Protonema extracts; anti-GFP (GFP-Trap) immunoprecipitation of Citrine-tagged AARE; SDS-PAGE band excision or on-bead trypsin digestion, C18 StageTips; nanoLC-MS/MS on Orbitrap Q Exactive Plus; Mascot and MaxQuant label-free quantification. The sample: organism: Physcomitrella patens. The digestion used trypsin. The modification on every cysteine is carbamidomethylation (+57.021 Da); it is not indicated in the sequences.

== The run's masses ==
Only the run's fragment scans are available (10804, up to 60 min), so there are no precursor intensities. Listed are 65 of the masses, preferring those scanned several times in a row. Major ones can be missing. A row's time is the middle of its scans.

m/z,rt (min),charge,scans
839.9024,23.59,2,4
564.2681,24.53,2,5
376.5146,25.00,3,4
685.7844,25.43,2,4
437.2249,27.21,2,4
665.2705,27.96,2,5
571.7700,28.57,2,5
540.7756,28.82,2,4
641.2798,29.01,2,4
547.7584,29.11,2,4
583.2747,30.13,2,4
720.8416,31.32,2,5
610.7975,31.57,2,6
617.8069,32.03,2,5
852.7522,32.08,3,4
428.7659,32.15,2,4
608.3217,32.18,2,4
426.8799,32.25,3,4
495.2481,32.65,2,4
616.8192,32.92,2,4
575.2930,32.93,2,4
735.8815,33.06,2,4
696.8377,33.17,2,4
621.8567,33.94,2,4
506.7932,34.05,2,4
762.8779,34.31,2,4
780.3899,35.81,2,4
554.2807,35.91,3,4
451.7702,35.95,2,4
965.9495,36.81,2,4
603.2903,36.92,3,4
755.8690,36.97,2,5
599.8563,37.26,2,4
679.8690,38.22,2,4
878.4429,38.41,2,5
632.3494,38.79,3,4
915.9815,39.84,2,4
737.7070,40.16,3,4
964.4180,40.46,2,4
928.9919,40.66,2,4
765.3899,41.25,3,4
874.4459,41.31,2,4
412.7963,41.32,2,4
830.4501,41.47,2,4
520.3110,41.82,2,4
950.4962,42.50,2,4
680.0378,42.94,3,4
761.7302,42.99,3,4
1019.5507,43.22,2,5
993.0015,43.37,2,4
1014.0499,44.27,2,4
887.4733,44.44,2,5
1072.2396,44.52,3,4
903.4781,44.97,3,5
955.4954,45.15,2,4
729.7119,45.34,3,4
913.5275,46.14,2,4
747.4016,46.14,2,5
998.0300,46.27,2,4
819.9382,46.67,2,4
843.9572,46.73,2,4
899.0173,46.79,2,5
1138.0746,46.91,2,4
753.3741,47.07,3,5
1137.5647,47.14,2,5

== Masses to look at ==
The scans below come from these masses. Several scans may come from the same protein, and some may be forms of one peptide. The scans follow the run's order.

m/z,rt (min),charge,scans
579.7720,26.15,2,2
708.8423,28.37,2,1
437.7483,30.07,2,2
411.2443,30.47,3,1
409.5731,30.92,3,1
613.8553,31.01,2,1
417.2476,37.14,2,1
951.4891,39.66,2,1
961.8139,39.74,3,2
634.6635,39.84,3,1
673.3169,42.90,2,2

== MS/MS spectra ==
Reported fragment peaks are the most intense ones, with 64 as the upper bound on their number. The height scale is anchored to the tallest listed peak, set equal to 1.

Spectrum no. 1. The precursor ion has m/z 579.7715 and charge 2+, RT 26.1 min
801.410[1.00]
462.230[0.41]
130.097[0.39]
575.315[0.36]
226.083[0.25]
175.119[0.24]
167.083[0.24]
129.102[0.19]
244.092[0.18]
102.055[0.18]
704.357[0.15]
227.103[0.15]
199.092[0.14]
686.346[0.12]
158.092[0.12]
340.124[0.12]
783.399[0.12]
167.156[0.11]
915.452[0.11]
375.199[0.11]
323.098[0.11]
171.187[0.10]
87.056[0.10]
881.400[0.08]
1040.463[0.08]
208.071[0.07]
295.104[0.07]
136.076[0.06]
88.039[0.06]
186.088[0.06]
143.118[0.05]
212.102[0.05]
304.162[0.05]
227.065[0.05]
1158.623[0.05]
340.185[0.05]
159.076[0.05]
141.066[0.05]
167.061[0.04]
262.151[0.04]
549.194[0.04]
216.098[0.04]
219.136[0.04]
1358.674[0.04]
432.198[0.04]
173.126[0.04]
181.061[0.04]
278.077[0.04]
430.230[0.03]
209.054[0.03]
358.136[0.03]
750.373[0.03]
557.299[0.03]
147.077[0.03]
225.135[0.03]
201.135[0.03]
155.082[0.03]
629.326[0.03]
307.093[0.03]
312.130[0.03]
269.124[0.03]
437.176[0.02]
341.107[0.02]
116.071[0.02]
Assignments: 175.119 y1 | 304.162 y2 | 375.199 y3 | 462.230 y4 | 575.315 y5 | 704.357 y6 | 801.410 y7 | 915.452 y8 | 244.092 b2 | 358.136 b3 | 158.092 y1-NH3 | 557.299 y5-H2O | 686.346 y6-H2O | 783.399 y7-H2O | 226.083 b2-H2O | 227.065 b2-NH3 | 340.124 b3-H2O | 341.107 b3-NH3 | 437.176 b4-H2O | 102.055 a1 | 216.098 a2 | 141.066 internal SA-H2O | 159.076 internal SA | 212.102 internal NP | 227.103 internal PE | 340.185 internal PEL | 87.056 immonium N
Peptide candidates:
* ENNPELSAER [almost certain, 99%]
From: Eukaryotic translation initiation factor 2 subunit beta (LOC112283288, A9TZG8, Physcomitrium patens)

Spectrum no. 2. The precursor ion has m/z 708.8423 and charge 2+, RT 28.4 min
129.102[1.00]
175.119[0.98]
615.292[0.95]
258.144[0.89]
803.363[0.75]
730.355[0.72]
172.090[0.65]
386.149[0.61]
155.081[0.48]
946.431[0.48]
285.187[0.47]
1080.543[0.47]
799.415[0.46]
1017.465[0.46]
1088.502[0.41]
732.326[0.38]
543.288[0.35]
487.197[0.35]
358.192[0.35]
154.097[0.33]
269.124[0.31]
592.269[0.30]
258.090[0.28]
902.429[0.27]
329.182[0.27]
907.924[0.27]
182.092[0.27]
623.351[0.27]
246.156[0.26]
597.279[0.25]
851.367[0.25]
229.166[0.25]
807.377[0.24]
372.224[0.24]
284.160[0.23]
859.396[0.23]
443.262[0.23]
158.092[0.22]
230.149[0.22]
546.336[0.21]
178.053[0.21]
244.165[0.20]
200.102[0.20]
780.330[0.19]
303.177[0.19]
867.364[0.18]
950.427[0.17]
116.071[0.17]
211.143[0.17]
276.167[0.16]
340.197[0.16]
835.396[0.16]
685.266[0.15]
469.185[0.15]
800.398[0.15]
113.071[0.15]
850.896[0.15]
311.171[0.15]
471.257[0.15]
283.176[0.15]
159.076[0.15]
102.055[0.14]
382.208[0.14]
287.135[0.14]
Assignments: 116.071 y1 | 244.165 y2 | 730.355 y6 | 859.396 y7 | 946.431 y8 | 1017.465 y9 | 1088.502 y10 | 258.144 b3 | 329.182 b4 | 471.257 b6 | 615.292 y5-H2O | 311.171 b4-H2O | 382.208 b5-H2O | 230.149 a3 | 443.262 a6 | 386.149 internal PCQ | 487.197 internal PCQT | 102.055 immonium E
Peptide candidates:
* SGIAAASEPCQTKP [almost certain, 99%]
From: CENP-V/GFA domain-containing protein (LOC112279536, A9RBA5, Physcomitrium patens)

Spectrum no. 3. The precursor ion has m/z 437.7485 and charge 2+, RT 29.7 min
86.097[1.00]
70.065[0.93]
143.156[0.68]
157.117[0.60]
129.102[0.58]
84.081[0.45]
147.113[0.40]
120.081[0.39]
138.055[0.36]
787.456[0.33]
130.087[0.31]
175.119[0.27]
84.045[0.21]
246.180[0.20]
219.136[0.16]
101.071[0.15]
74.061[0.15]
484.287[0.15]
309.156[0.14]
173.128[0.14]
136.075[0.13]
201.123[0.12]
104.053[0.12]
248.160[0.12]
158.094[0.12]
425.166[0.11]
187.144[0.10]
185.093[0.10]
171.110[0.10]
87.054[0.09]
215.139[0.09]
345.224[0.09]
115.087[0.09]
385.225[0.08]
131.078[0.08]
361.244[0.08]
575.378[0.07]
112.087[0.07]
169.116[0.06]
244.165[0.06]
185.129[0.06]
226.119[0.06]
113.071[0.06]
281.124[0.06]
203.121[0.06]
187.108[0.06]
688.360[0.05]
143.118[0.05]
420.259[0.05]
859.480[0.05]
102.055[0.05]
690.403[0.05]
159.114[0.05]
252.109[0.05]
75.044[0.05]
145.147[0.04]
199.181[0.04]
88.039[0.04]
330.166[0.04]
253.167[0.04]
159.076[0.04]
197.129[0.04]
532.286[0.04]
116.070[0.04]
Assignments: 147.113 y1 | 248.160 y2 | 361.244 y3 | 575.378 y5 | 690.403 y6 | 787.456 y7 | 185.093 b2 | 129.102 y1-H2O | 130.087 y1-NH3 | 385.225 y7-H2O^2+ | 330.166 internal DTI | 70.065 immonium P | 74.061 immonium T | 84.081 immonium K-NH3 | 86.097 immonium L/I | 88.039 immonium D
Peptide candidates:
* SPDTILTK [almost certain, 99%]
From: Eukaryotic translation initiation factor 2 subunit beta (LOC112283288, A9TZG8, Physcomitrium patens)

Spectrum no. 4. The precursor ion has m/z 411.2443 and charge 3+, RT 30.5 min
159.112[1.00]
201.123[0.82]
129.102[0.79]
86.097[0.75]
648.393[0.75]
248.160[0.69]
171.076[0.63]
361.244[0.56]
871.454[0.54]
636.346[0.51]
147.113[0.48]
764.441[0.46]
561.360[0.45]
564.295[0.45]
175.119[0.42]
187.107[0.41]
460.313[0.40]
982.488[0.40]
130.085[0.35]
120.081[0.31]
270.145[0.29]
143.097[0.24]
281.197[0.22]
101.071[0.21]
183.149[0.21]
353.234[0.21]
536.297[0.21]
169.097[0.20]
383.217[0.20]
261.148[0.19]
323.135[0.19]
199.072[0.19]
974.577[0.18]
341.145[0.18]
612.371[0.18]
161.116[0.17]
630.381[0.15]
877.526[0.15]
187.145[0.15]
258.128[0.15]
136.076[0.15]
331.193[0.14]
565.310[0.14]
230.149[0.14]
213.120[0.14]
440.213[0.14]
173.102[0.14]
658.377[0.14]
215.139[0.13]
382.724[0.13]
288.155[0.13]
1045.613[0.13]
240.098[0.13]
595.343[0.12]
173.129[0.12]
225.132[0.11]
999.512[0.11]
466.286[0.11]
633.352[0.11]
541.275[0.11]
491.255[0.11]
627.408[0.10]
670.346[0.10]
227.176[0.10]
Assignments: 175.119 y1 | 565.310 y5 | 636.346 y6 | 764.441 y7 | 382.724 y7^2+ | 877.526 y8 | 974.577 y9 | 1045.613 y10 | 187.107 b2 | 169.097 b2-H2O | 159.112 a2 | 230.149 a3 | 86.097 immonium L/I | 136.076 immonium Y
Peptide candidates:
* SVAPIKAGYVAR [almost certain, 99%]
From: Eukaryotic translation initiation factor 2 subunit beta (LOC112283288, A9TZG8, Physcomitrium patens)

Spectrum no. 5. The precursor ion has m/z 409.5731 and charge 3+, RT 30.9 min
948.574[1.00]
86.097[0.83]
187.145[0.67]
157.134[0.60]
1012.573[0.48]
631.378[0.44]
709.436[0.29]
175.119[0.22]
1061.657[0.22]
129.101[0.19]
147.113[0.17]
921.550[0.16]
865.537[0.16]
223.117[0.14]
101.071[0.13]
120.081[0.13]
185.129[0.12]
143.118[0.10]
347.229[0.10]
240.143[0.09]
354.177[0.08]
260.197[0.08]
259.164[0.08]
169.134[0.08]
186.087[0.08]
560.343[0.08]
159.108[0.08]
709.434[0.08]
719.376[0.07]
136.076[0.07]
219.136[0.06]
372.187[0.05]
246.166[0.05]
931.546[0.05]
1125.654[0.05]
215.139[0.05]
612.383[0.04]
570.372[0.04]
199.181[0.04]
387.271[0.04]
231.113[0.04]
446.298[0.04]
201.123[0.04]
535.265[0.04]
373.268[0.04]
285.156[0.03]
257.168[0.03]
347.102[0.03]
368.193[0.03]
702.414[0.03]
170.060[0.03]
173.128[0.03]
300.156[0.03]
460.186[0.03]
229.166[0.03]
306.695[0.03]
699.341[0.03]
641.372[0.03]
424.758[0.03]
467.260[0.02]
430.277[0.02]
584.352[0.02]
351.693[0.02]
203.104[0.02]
Assignments: 175.119 y1 | 387.271 y3 | 612.383 y5 | 306.695 y5^2+ | 709.436 y6 | 865.537 y7 | 1012.573 y8 | 1125.654 y9 | 215.139 b2 | 424.758 y7-NH3^2+ | 948.574 y8-CH4SO | 1061.657 y9-CH4SO | 187.145 a2 | 86.097 immonium L/I | 101.071 immonium Q
Peptide candidates:
* TIM(+15.99)RPPQVLR [almost certain, 99%]
From: Eukaryotic translation initiation factor 2 subunit beta (LOC112283288, A9TZG8, Physcomitrium patens)

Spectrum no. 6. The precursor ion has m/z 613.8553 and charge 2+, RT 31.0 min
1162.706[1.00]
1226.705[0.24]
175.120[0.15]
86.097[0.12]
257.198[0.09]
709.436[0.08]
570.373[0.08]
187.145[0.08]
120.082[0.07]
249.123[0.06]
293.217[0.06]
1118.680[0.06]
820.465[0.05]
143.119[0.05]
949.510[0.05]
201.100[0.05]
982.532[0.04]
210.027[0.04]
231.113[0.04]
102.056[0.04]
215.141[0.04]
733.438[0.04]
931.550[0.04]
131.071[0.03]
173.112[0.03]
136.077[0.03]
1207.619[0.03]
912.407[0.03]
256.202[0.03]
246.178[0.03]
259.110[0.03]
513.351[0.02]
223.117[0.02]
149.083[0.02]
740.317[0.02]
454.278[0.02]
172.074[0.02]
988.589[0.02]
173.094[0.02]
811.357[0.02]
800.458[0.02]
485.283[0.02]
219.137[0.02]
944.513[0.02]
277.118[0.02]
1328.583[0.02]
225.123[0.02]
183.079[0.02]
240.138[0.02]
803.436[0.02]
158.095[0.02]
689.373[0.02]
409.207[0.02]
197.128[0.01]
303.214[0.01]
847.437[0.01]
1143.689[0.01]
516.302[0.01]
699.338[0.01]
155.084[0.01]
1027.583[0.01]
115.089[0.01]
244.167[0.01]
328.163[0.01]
Same neutral mass as scan 5, at another charge and at about the same time. Recurring here: that scan's b2, y1 and y6.
Assignments: 175.120 y1 | 709.436 y6 | 215.141 b2 | 158.095 y1-NH3 | 197.128 b2-H2O | 454.278 b4-CH4SO | 988.589 b9-CH4SO | 187.145 a2 | 1226.705 precursor | 86.097 immonium L/I
Peptide candidates:
* TIM(+15.99)RPPQVLR [highly likely, 90%]
From: Eukaryotic translation initiation factor 2 subunit beta (LOC112283288, A9TZG8, Physcomitrium patens)

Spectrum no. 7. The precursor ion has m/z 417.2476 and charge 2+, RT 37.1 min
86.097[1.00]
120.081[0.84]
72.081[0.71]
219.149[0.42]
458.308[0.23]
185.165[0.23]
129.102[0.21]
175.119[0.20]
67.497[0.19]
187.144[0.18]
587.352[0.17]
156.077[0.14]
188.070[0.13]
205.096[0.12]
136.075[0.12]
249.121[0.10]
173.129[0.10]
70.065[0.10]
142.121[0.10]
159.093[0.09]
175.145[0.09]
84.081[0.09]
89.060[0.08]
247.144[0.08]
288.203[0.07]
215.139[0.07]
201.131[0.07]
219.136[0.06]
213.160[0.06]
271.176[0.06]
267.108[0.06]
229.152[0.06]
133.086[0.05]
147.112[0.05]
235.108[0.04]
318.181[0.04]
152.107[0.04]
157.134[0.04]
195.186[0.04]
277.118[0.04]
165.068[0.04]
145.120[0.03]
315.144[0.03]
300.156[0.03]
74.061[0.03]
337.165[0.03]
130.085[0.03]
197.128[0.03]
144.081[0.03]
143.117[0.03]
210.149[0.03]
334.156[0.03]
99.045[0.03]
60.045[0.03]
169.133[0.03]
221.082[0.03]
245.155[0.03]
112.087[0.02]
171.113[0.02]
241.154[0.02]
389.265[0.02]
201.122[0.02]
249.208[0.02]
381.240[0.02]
Assignments: 175.119 y1 | 288.203 y2 | 458.308 y4 | 587.352 y5 | 247.144 b2 | 271.176 y2-NH3 | 219.149 a2 | 143.117 internal GI-CO | 171.113 internal GI | 277.118 internal FE | 300.156 internal EGI | 72.081 immonium V | 86.097 immonium L/I | 112.087 immonium R-NH3 | 120.081 immonium F
Peptide candidates:
* VFEGILR [highly likely, 85%]
From: Eukaryotic translation initiation factor 2 subunit beta (LOC112283288, A9TZG8, Physcomitrium patens)

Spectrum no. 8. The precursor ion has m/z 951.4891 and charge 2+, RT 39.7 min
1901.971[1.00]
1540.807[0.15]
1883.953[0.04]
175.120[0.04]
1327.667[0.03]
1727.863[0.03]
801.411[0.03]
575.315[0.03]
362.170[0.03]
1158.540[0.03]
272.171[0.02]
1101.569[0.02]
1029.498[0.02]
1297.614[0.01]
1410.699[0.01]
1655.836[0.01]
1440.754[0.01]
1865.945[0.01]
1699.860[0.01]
Against scan 1, this peptide measures about 743.44 Da heavier. Shared peaks include that scan's y1, y5 and y7. Moved by the same mass: that scan's b3 to 1101.569 (b9 here).
Assignments: 175.120 y1 | 575.315 y5 | 801.411 y7 | 1029.498 y9 | 1158.540 y10 | 1540.807 y13 | 1655.836 y14 | 362.170 b3 | 1101.569 b9 | 1327.667 b11 | 1440.754 b12 | 1727.863 b15 | 1297.614 y11-NH3 | 1410.699 y12-NH3 | 1699.860 a15 | 1901.971 precursor
Peptide candidates:
* VFDILRENNPELSAER [almost certain, 99%]
From: Eukaryotic translation initiation factor 2 subunit beta (LOC112283288, A9TZG8, Physcomitrium patens)

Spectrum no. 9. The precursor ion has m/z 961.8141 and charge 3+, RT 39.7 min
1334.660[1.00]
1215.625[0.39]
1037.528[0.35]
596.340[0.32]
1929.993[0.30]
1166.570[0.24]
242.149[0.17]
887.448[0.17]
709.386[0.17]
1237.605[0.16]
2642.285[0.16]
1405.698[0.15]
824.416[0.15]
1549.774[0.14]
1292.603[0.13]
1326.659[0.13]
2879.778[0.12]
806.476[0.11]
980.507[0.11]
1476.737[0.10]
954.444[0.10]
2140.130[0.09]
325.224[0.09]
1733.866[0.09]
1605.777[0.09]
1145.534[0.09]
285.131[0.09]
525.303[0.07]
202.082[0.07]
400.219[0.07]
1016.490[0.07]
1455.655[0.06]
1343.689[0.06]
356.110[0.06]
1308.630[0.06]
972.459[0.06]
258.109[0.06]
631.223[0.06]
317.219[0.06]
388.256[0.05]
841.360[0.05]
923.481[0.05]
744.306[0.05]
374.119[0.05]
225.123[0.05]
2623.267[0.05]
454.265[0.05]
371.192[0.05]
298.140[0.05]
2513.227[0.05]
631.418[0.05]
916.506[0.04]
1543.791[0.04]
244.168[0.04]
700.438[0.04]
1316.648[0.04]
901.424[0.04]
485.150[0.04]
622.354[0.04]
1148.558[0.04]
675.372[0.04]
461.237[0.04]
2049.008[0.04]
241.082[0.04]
Assignments: 317.219 y3 | 388.256 y4 | 622.354 y6 | 709.386 y7 | 824.416 y8 | 923.481 y9 | 980.507 y10 | 1037.528 y11 | 1166.570 y12 | 1237.605 y13 | 1334.660 y14 | 1405.698 y15 | 1476.737 y16 | 1605.777 y17 | 1733.866 y18 | 1929.993 y20 | 2140.130 y22 | 2513.227 y25 | 2642.285 y26 | 242.149 b2 | 371.192 b3 | 744.306 b6 | 841.360 b7 | 954.444 b8 | 1549.774 b14 | 1148.558 y12-H2O | 1316.648 y14-H2O | 225.123 b2-NH3 | 972.459 b19-NH3^2+ | 258.109 internal QE | 298.140 internal PAE | 325.224 internal PVK | 356.110 internal EDE-H2O | 374.119 internal EDE | 400.219 internal KEAA | 454.265 internal PVKE | 525.303 internal PVKEA | 596.340 internal PVKEAA
Peptide candidates:
* IQEDEEPIPVKEAAPAEGGVDSSFAGLK [almost certain, 99%]
From: Eukaryotic translation initiation factor 2 subunit beta (LOC112283288, A9TZG8, Physcomitrium patens)
Likely interfering peptide: ALVNAYFEEPDTIQGEK/2 at m/z 962.47, with 461.237 y4 | 675.372 y6 | 887.448 y8 | 1016.490 y9 | 1145.534 y10 | 1292.603 y11

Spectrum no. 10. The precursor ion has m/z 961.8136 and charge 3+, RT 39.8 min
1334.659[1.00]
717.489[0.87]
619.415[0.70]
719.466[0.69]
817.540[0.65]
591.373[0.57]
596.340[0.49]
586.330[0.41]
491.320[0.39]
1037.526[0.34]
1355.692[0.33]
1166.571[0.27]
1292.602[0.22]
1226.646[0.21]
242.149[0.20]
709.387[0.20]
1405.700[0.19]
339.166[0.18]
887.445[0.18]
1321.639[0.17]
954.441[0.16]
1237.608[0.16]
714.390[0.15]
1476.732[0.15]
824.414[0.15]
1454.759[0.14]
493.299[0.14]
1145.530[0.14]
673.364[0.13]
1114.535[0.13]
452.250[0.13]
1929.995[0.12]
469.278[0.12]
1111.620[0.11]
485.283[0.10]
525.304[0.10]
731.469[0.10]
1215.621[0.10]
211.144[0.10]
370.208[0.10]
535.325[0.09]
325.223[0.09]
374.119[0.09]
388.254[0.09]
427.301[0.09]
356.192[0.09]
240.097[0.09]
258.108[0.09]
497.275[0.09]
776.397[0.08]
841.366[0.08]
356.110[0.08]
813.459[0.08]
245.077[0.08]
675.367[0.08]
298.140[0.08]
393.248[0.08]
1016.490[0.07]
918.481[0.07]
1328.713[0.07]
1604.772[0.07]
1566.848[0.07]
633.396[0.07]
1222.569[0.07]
The same precursor as scan 9 and at about the same time. Recurring here: that scan's y8, y11, y12, y13, y14, y15, y16 and y20.
Assignments: 388.254 y4 | 535.325 y5 | 709.387 y7 | 824.414 y8 | 1037.526 y11 | 1166.571 y12 | 1237.608 y13 | 1334.659 y14 | 1405.700 y15 | 1476.732 y16 | 1929.995 y20 | 1321.639 y26^2+ | 242.149 b2 | 841.366 b7 | 954.441 b8 | 240.097 internal AEG-H2O | 258.108 internal AEG | 298.140 internal PAE | 325.223 internal PVK | 356.110 internal EDE-H2O | 374.119 internal EDE | 525.304 internal PVKEA | 596.340 internal PVKEAA
Peptide candidates:
* IQEDEEPIPVKEAAPAEGGVDSSFAGLK [highly likely, 90%]
From: Eukaryotic translation initiation factor 2 subunit beta (LOC112283288, A9TZG8, Physcomitrium patens)
Likely interfering peptide: ALVNAYFEEPDTIQGEK/2 at m/z 962.47, with 469.278 b5 | 675.367 y6 | 887.445 y8 | 1016.490 y9 | 1145.530 y10 | 1292.602 y11

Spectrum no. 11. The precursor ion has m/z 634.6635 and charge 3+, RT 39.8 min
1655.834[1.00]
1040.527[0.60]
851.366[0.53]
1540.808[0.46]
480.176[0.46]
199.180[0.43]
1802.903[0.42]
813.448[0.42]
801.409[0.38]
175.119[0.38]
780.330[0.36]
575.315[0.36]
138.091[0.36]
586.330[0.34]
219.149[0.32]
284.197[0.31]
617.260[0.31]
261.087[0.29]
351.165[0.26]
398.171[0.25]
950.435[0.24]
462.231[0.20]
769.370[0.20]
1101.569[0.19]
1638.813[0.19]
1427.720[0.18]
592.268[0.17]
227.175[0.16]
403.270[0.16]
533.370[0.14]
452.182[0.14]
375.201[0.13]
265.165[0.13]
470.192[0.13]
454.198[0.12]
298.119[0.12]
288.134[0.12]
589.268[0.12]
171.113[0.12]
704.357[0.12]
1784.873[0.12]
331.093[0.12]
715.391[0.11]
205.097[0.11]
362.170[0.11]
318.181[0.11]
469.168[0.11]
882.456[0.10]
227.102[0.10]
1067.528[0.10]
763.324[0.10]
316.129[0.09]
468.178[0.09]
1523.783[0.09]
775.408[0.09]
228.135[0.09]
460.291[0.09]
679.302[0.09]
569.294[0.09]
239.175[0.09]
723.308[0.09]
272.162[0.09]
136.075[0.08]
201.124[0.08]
Same neutral mass as scan 8, in a different charge state and at about the same time. Recurring here: that scan's b3, b9, y1, y5, y7, y13 and y14.
Assignments: 175.119 y1 | 375.201 y3 | 462.231 y4 | 575.315 y5 | 704.357 y6 | 801.409 y7 | 1427.720 y12 | 1540.808 y13 | 1655.834 y14 | 1802.903 y15 | 362.170 b3 | 1101.569 b9 | 1523.783 y13-NH3 | 1638.813 y14-NH3 | 219.149 a2 | 272.162 internal LSA
Peptide candidates:
* VFDILRENNPELSAER [almost certain, 99%]
From: Eukaryotic translation initiation factor 2 subunit beta (LOC112283288, A9TZG8, Physcomitrium patens)

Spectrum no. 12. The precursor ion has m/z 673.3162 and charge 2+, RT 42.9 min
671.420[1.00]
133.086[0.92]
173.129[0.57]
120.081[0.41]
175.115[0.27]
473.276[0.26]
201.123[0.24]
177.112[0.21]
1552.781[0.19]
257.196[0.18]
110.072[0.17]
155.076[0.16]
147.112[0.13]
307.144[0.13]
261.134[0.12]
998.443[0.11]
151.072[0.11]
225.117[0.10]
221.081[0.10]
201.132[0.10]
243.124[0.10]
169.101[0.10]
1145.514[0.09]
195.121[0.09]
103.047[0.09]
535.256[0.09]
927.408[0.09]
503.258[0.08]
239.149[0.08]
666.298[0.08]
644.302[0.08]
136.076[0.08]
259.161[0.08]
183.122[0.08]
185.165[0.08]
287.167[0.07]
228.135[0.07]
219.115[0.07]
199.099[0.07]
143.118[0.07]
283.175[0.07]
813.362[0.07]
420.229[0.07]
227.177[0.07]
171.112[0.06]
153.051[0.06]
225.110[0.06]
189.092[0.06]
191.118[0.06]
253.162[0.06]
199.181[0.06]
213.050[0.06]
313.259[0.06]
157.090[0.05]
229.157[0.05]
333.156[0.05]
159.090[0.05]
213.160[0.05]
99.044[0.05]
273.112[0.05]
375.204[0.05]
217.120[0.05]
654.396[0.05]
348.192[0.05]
Assignments: 147.112 y1 | 307.144 y2 | 420.229 y3 | 535.256 y4 | 666.298 y5 | 813.362 y6 | 927.408 y7 | 998.443 y8 | 1145.514 y9 | 201.123 b2 | 348.192 b3 | 173.129 a2 | 333.156 internal FAN | 120.081 immonium F
Peptide candidates:
* TVFANFMDLCK [almost certain, 99%]
From: Eukaryotic translation initiation factor 2 subunit beta (LOC112283288, A9TZG8, Physcomitrium patens)

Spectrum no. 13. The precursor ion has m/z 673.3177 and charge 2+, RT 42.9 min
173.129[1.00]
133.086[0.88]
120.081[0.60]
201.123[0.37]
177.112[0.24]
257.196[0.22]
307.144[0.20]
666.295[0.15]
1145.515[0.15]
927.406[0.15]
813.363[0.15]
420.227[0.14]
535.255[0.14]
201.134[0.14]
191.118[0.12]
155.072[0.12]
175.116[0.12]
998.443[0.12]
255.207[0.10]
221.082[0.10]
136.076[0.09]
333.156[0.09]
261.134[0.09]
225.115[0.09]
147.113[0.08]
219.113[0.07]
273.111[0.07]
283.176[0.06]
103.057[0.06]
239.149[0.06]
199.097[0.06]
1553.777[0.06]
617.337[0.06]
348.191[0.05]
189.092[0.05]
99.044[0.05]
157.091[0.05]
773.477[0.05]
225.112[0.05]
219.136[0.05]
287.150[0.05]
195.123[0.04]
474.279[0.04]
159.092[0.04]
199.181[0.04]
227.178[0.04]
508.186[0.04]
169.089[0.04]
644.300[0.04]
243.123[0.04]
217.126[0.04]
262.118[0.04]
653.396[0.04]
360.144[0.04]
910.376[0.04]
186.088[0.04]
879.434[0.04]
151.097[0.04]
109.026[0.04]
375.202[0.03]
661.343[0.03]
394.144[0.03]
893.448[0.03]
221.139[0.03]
The same precursor as scan 12 and at about the same time. Recurring here: scan 12's y2, y3, y4, y5, y6, y7, y8 and y9.
Assignments: 147.113 y1 | 307.144 y2 | 420.227 y3 | 535.255 y4 | 666.295 y5 | 813.363 y6 | 927.406 y7 | 998.443 y8 | 1145.515 y9 | 201.123 b2 | 348.191 b3 | 910.376 y7-NH3 | 173.129 a2 | 186.088 internal AN | 191.118 internal FA-CO | 219.113 internal FA | 262.118 internal NF | 333.156 internal FAN | 394.144 internal FMD | 508.186 internal NFMD | 120.081 immonium F
Peptide candidates:
* TVFANFMDLCK [almost certain, 99%]
From: Eukaryotic translation initiation factor 2 subunit beta (LOC112283288, A9TZG8, Physcomitrium patens)

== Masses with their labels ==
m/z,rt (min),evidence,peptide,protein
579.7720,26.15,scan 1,ENNPELSAER,Eukaryotic translation initiation factor 2 subunit beta (A9TZG8)
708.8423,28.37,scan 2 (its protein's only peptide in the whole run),SGIAAASEPCQTKP,CENP-V/GFA domain-containing protein (A9RBA5) (rests on one peptide)
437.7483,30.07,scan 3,SPDTILTK,Eukaryotic translation initiation factor 2 subunit beta (A9TZG8)
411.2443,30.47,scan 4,SVAPIKAGYVAR,Eukaryotic translation initiation factor 2 subunit beta (A9TZG8)
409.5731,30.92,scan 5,TIM(+15.99)RPPQVLR,Eukaryotic translation initiation factor 2 subunit beta (A9TZG8)
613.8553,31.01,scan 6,TIM(+15.99)RPPQVLR,Eukaryotic translation initiation factor 2 subunit beta (A9TZG8)
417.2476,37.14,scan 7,VFEGILR,Eukaryotic translation initiation factor 2 subunit beta (A9TZG8)
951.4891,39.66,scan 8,VFDILRENNPELSAER,Eukaryotic translation initiation factor 2 subunit beta (A9TZG8)
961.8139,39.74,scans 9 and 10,IQEDEEPIPVKEAAPAEGGVDSSFAGLK,Eukaryotic translation initiation factor 2 subunit beta (A9TZG8)
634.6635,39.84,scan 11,VFDILRENNPELSAER,Eukaryotic translation initiation factor 2 subunit beta (A9TZG8)
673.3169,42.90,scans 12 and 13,TVFANFMDLCK,Eukaryotic translation initiation factor 2 subunit beta (A9TZG8)

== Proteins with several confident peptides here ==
- Scans 1, 3, 4, 5, 6, 7, 8, 9, 10, 11, 12 and 13: 8 peptides of Eukaryotic translation initiation factor 2 subunit beta (LOC112283288, A9TZG8, Physcomitrium patens). These scans cover residues 37-64, 130-145, 148-157, 163-173, 212-218, 232-239 and 256-267 of its 275 residues.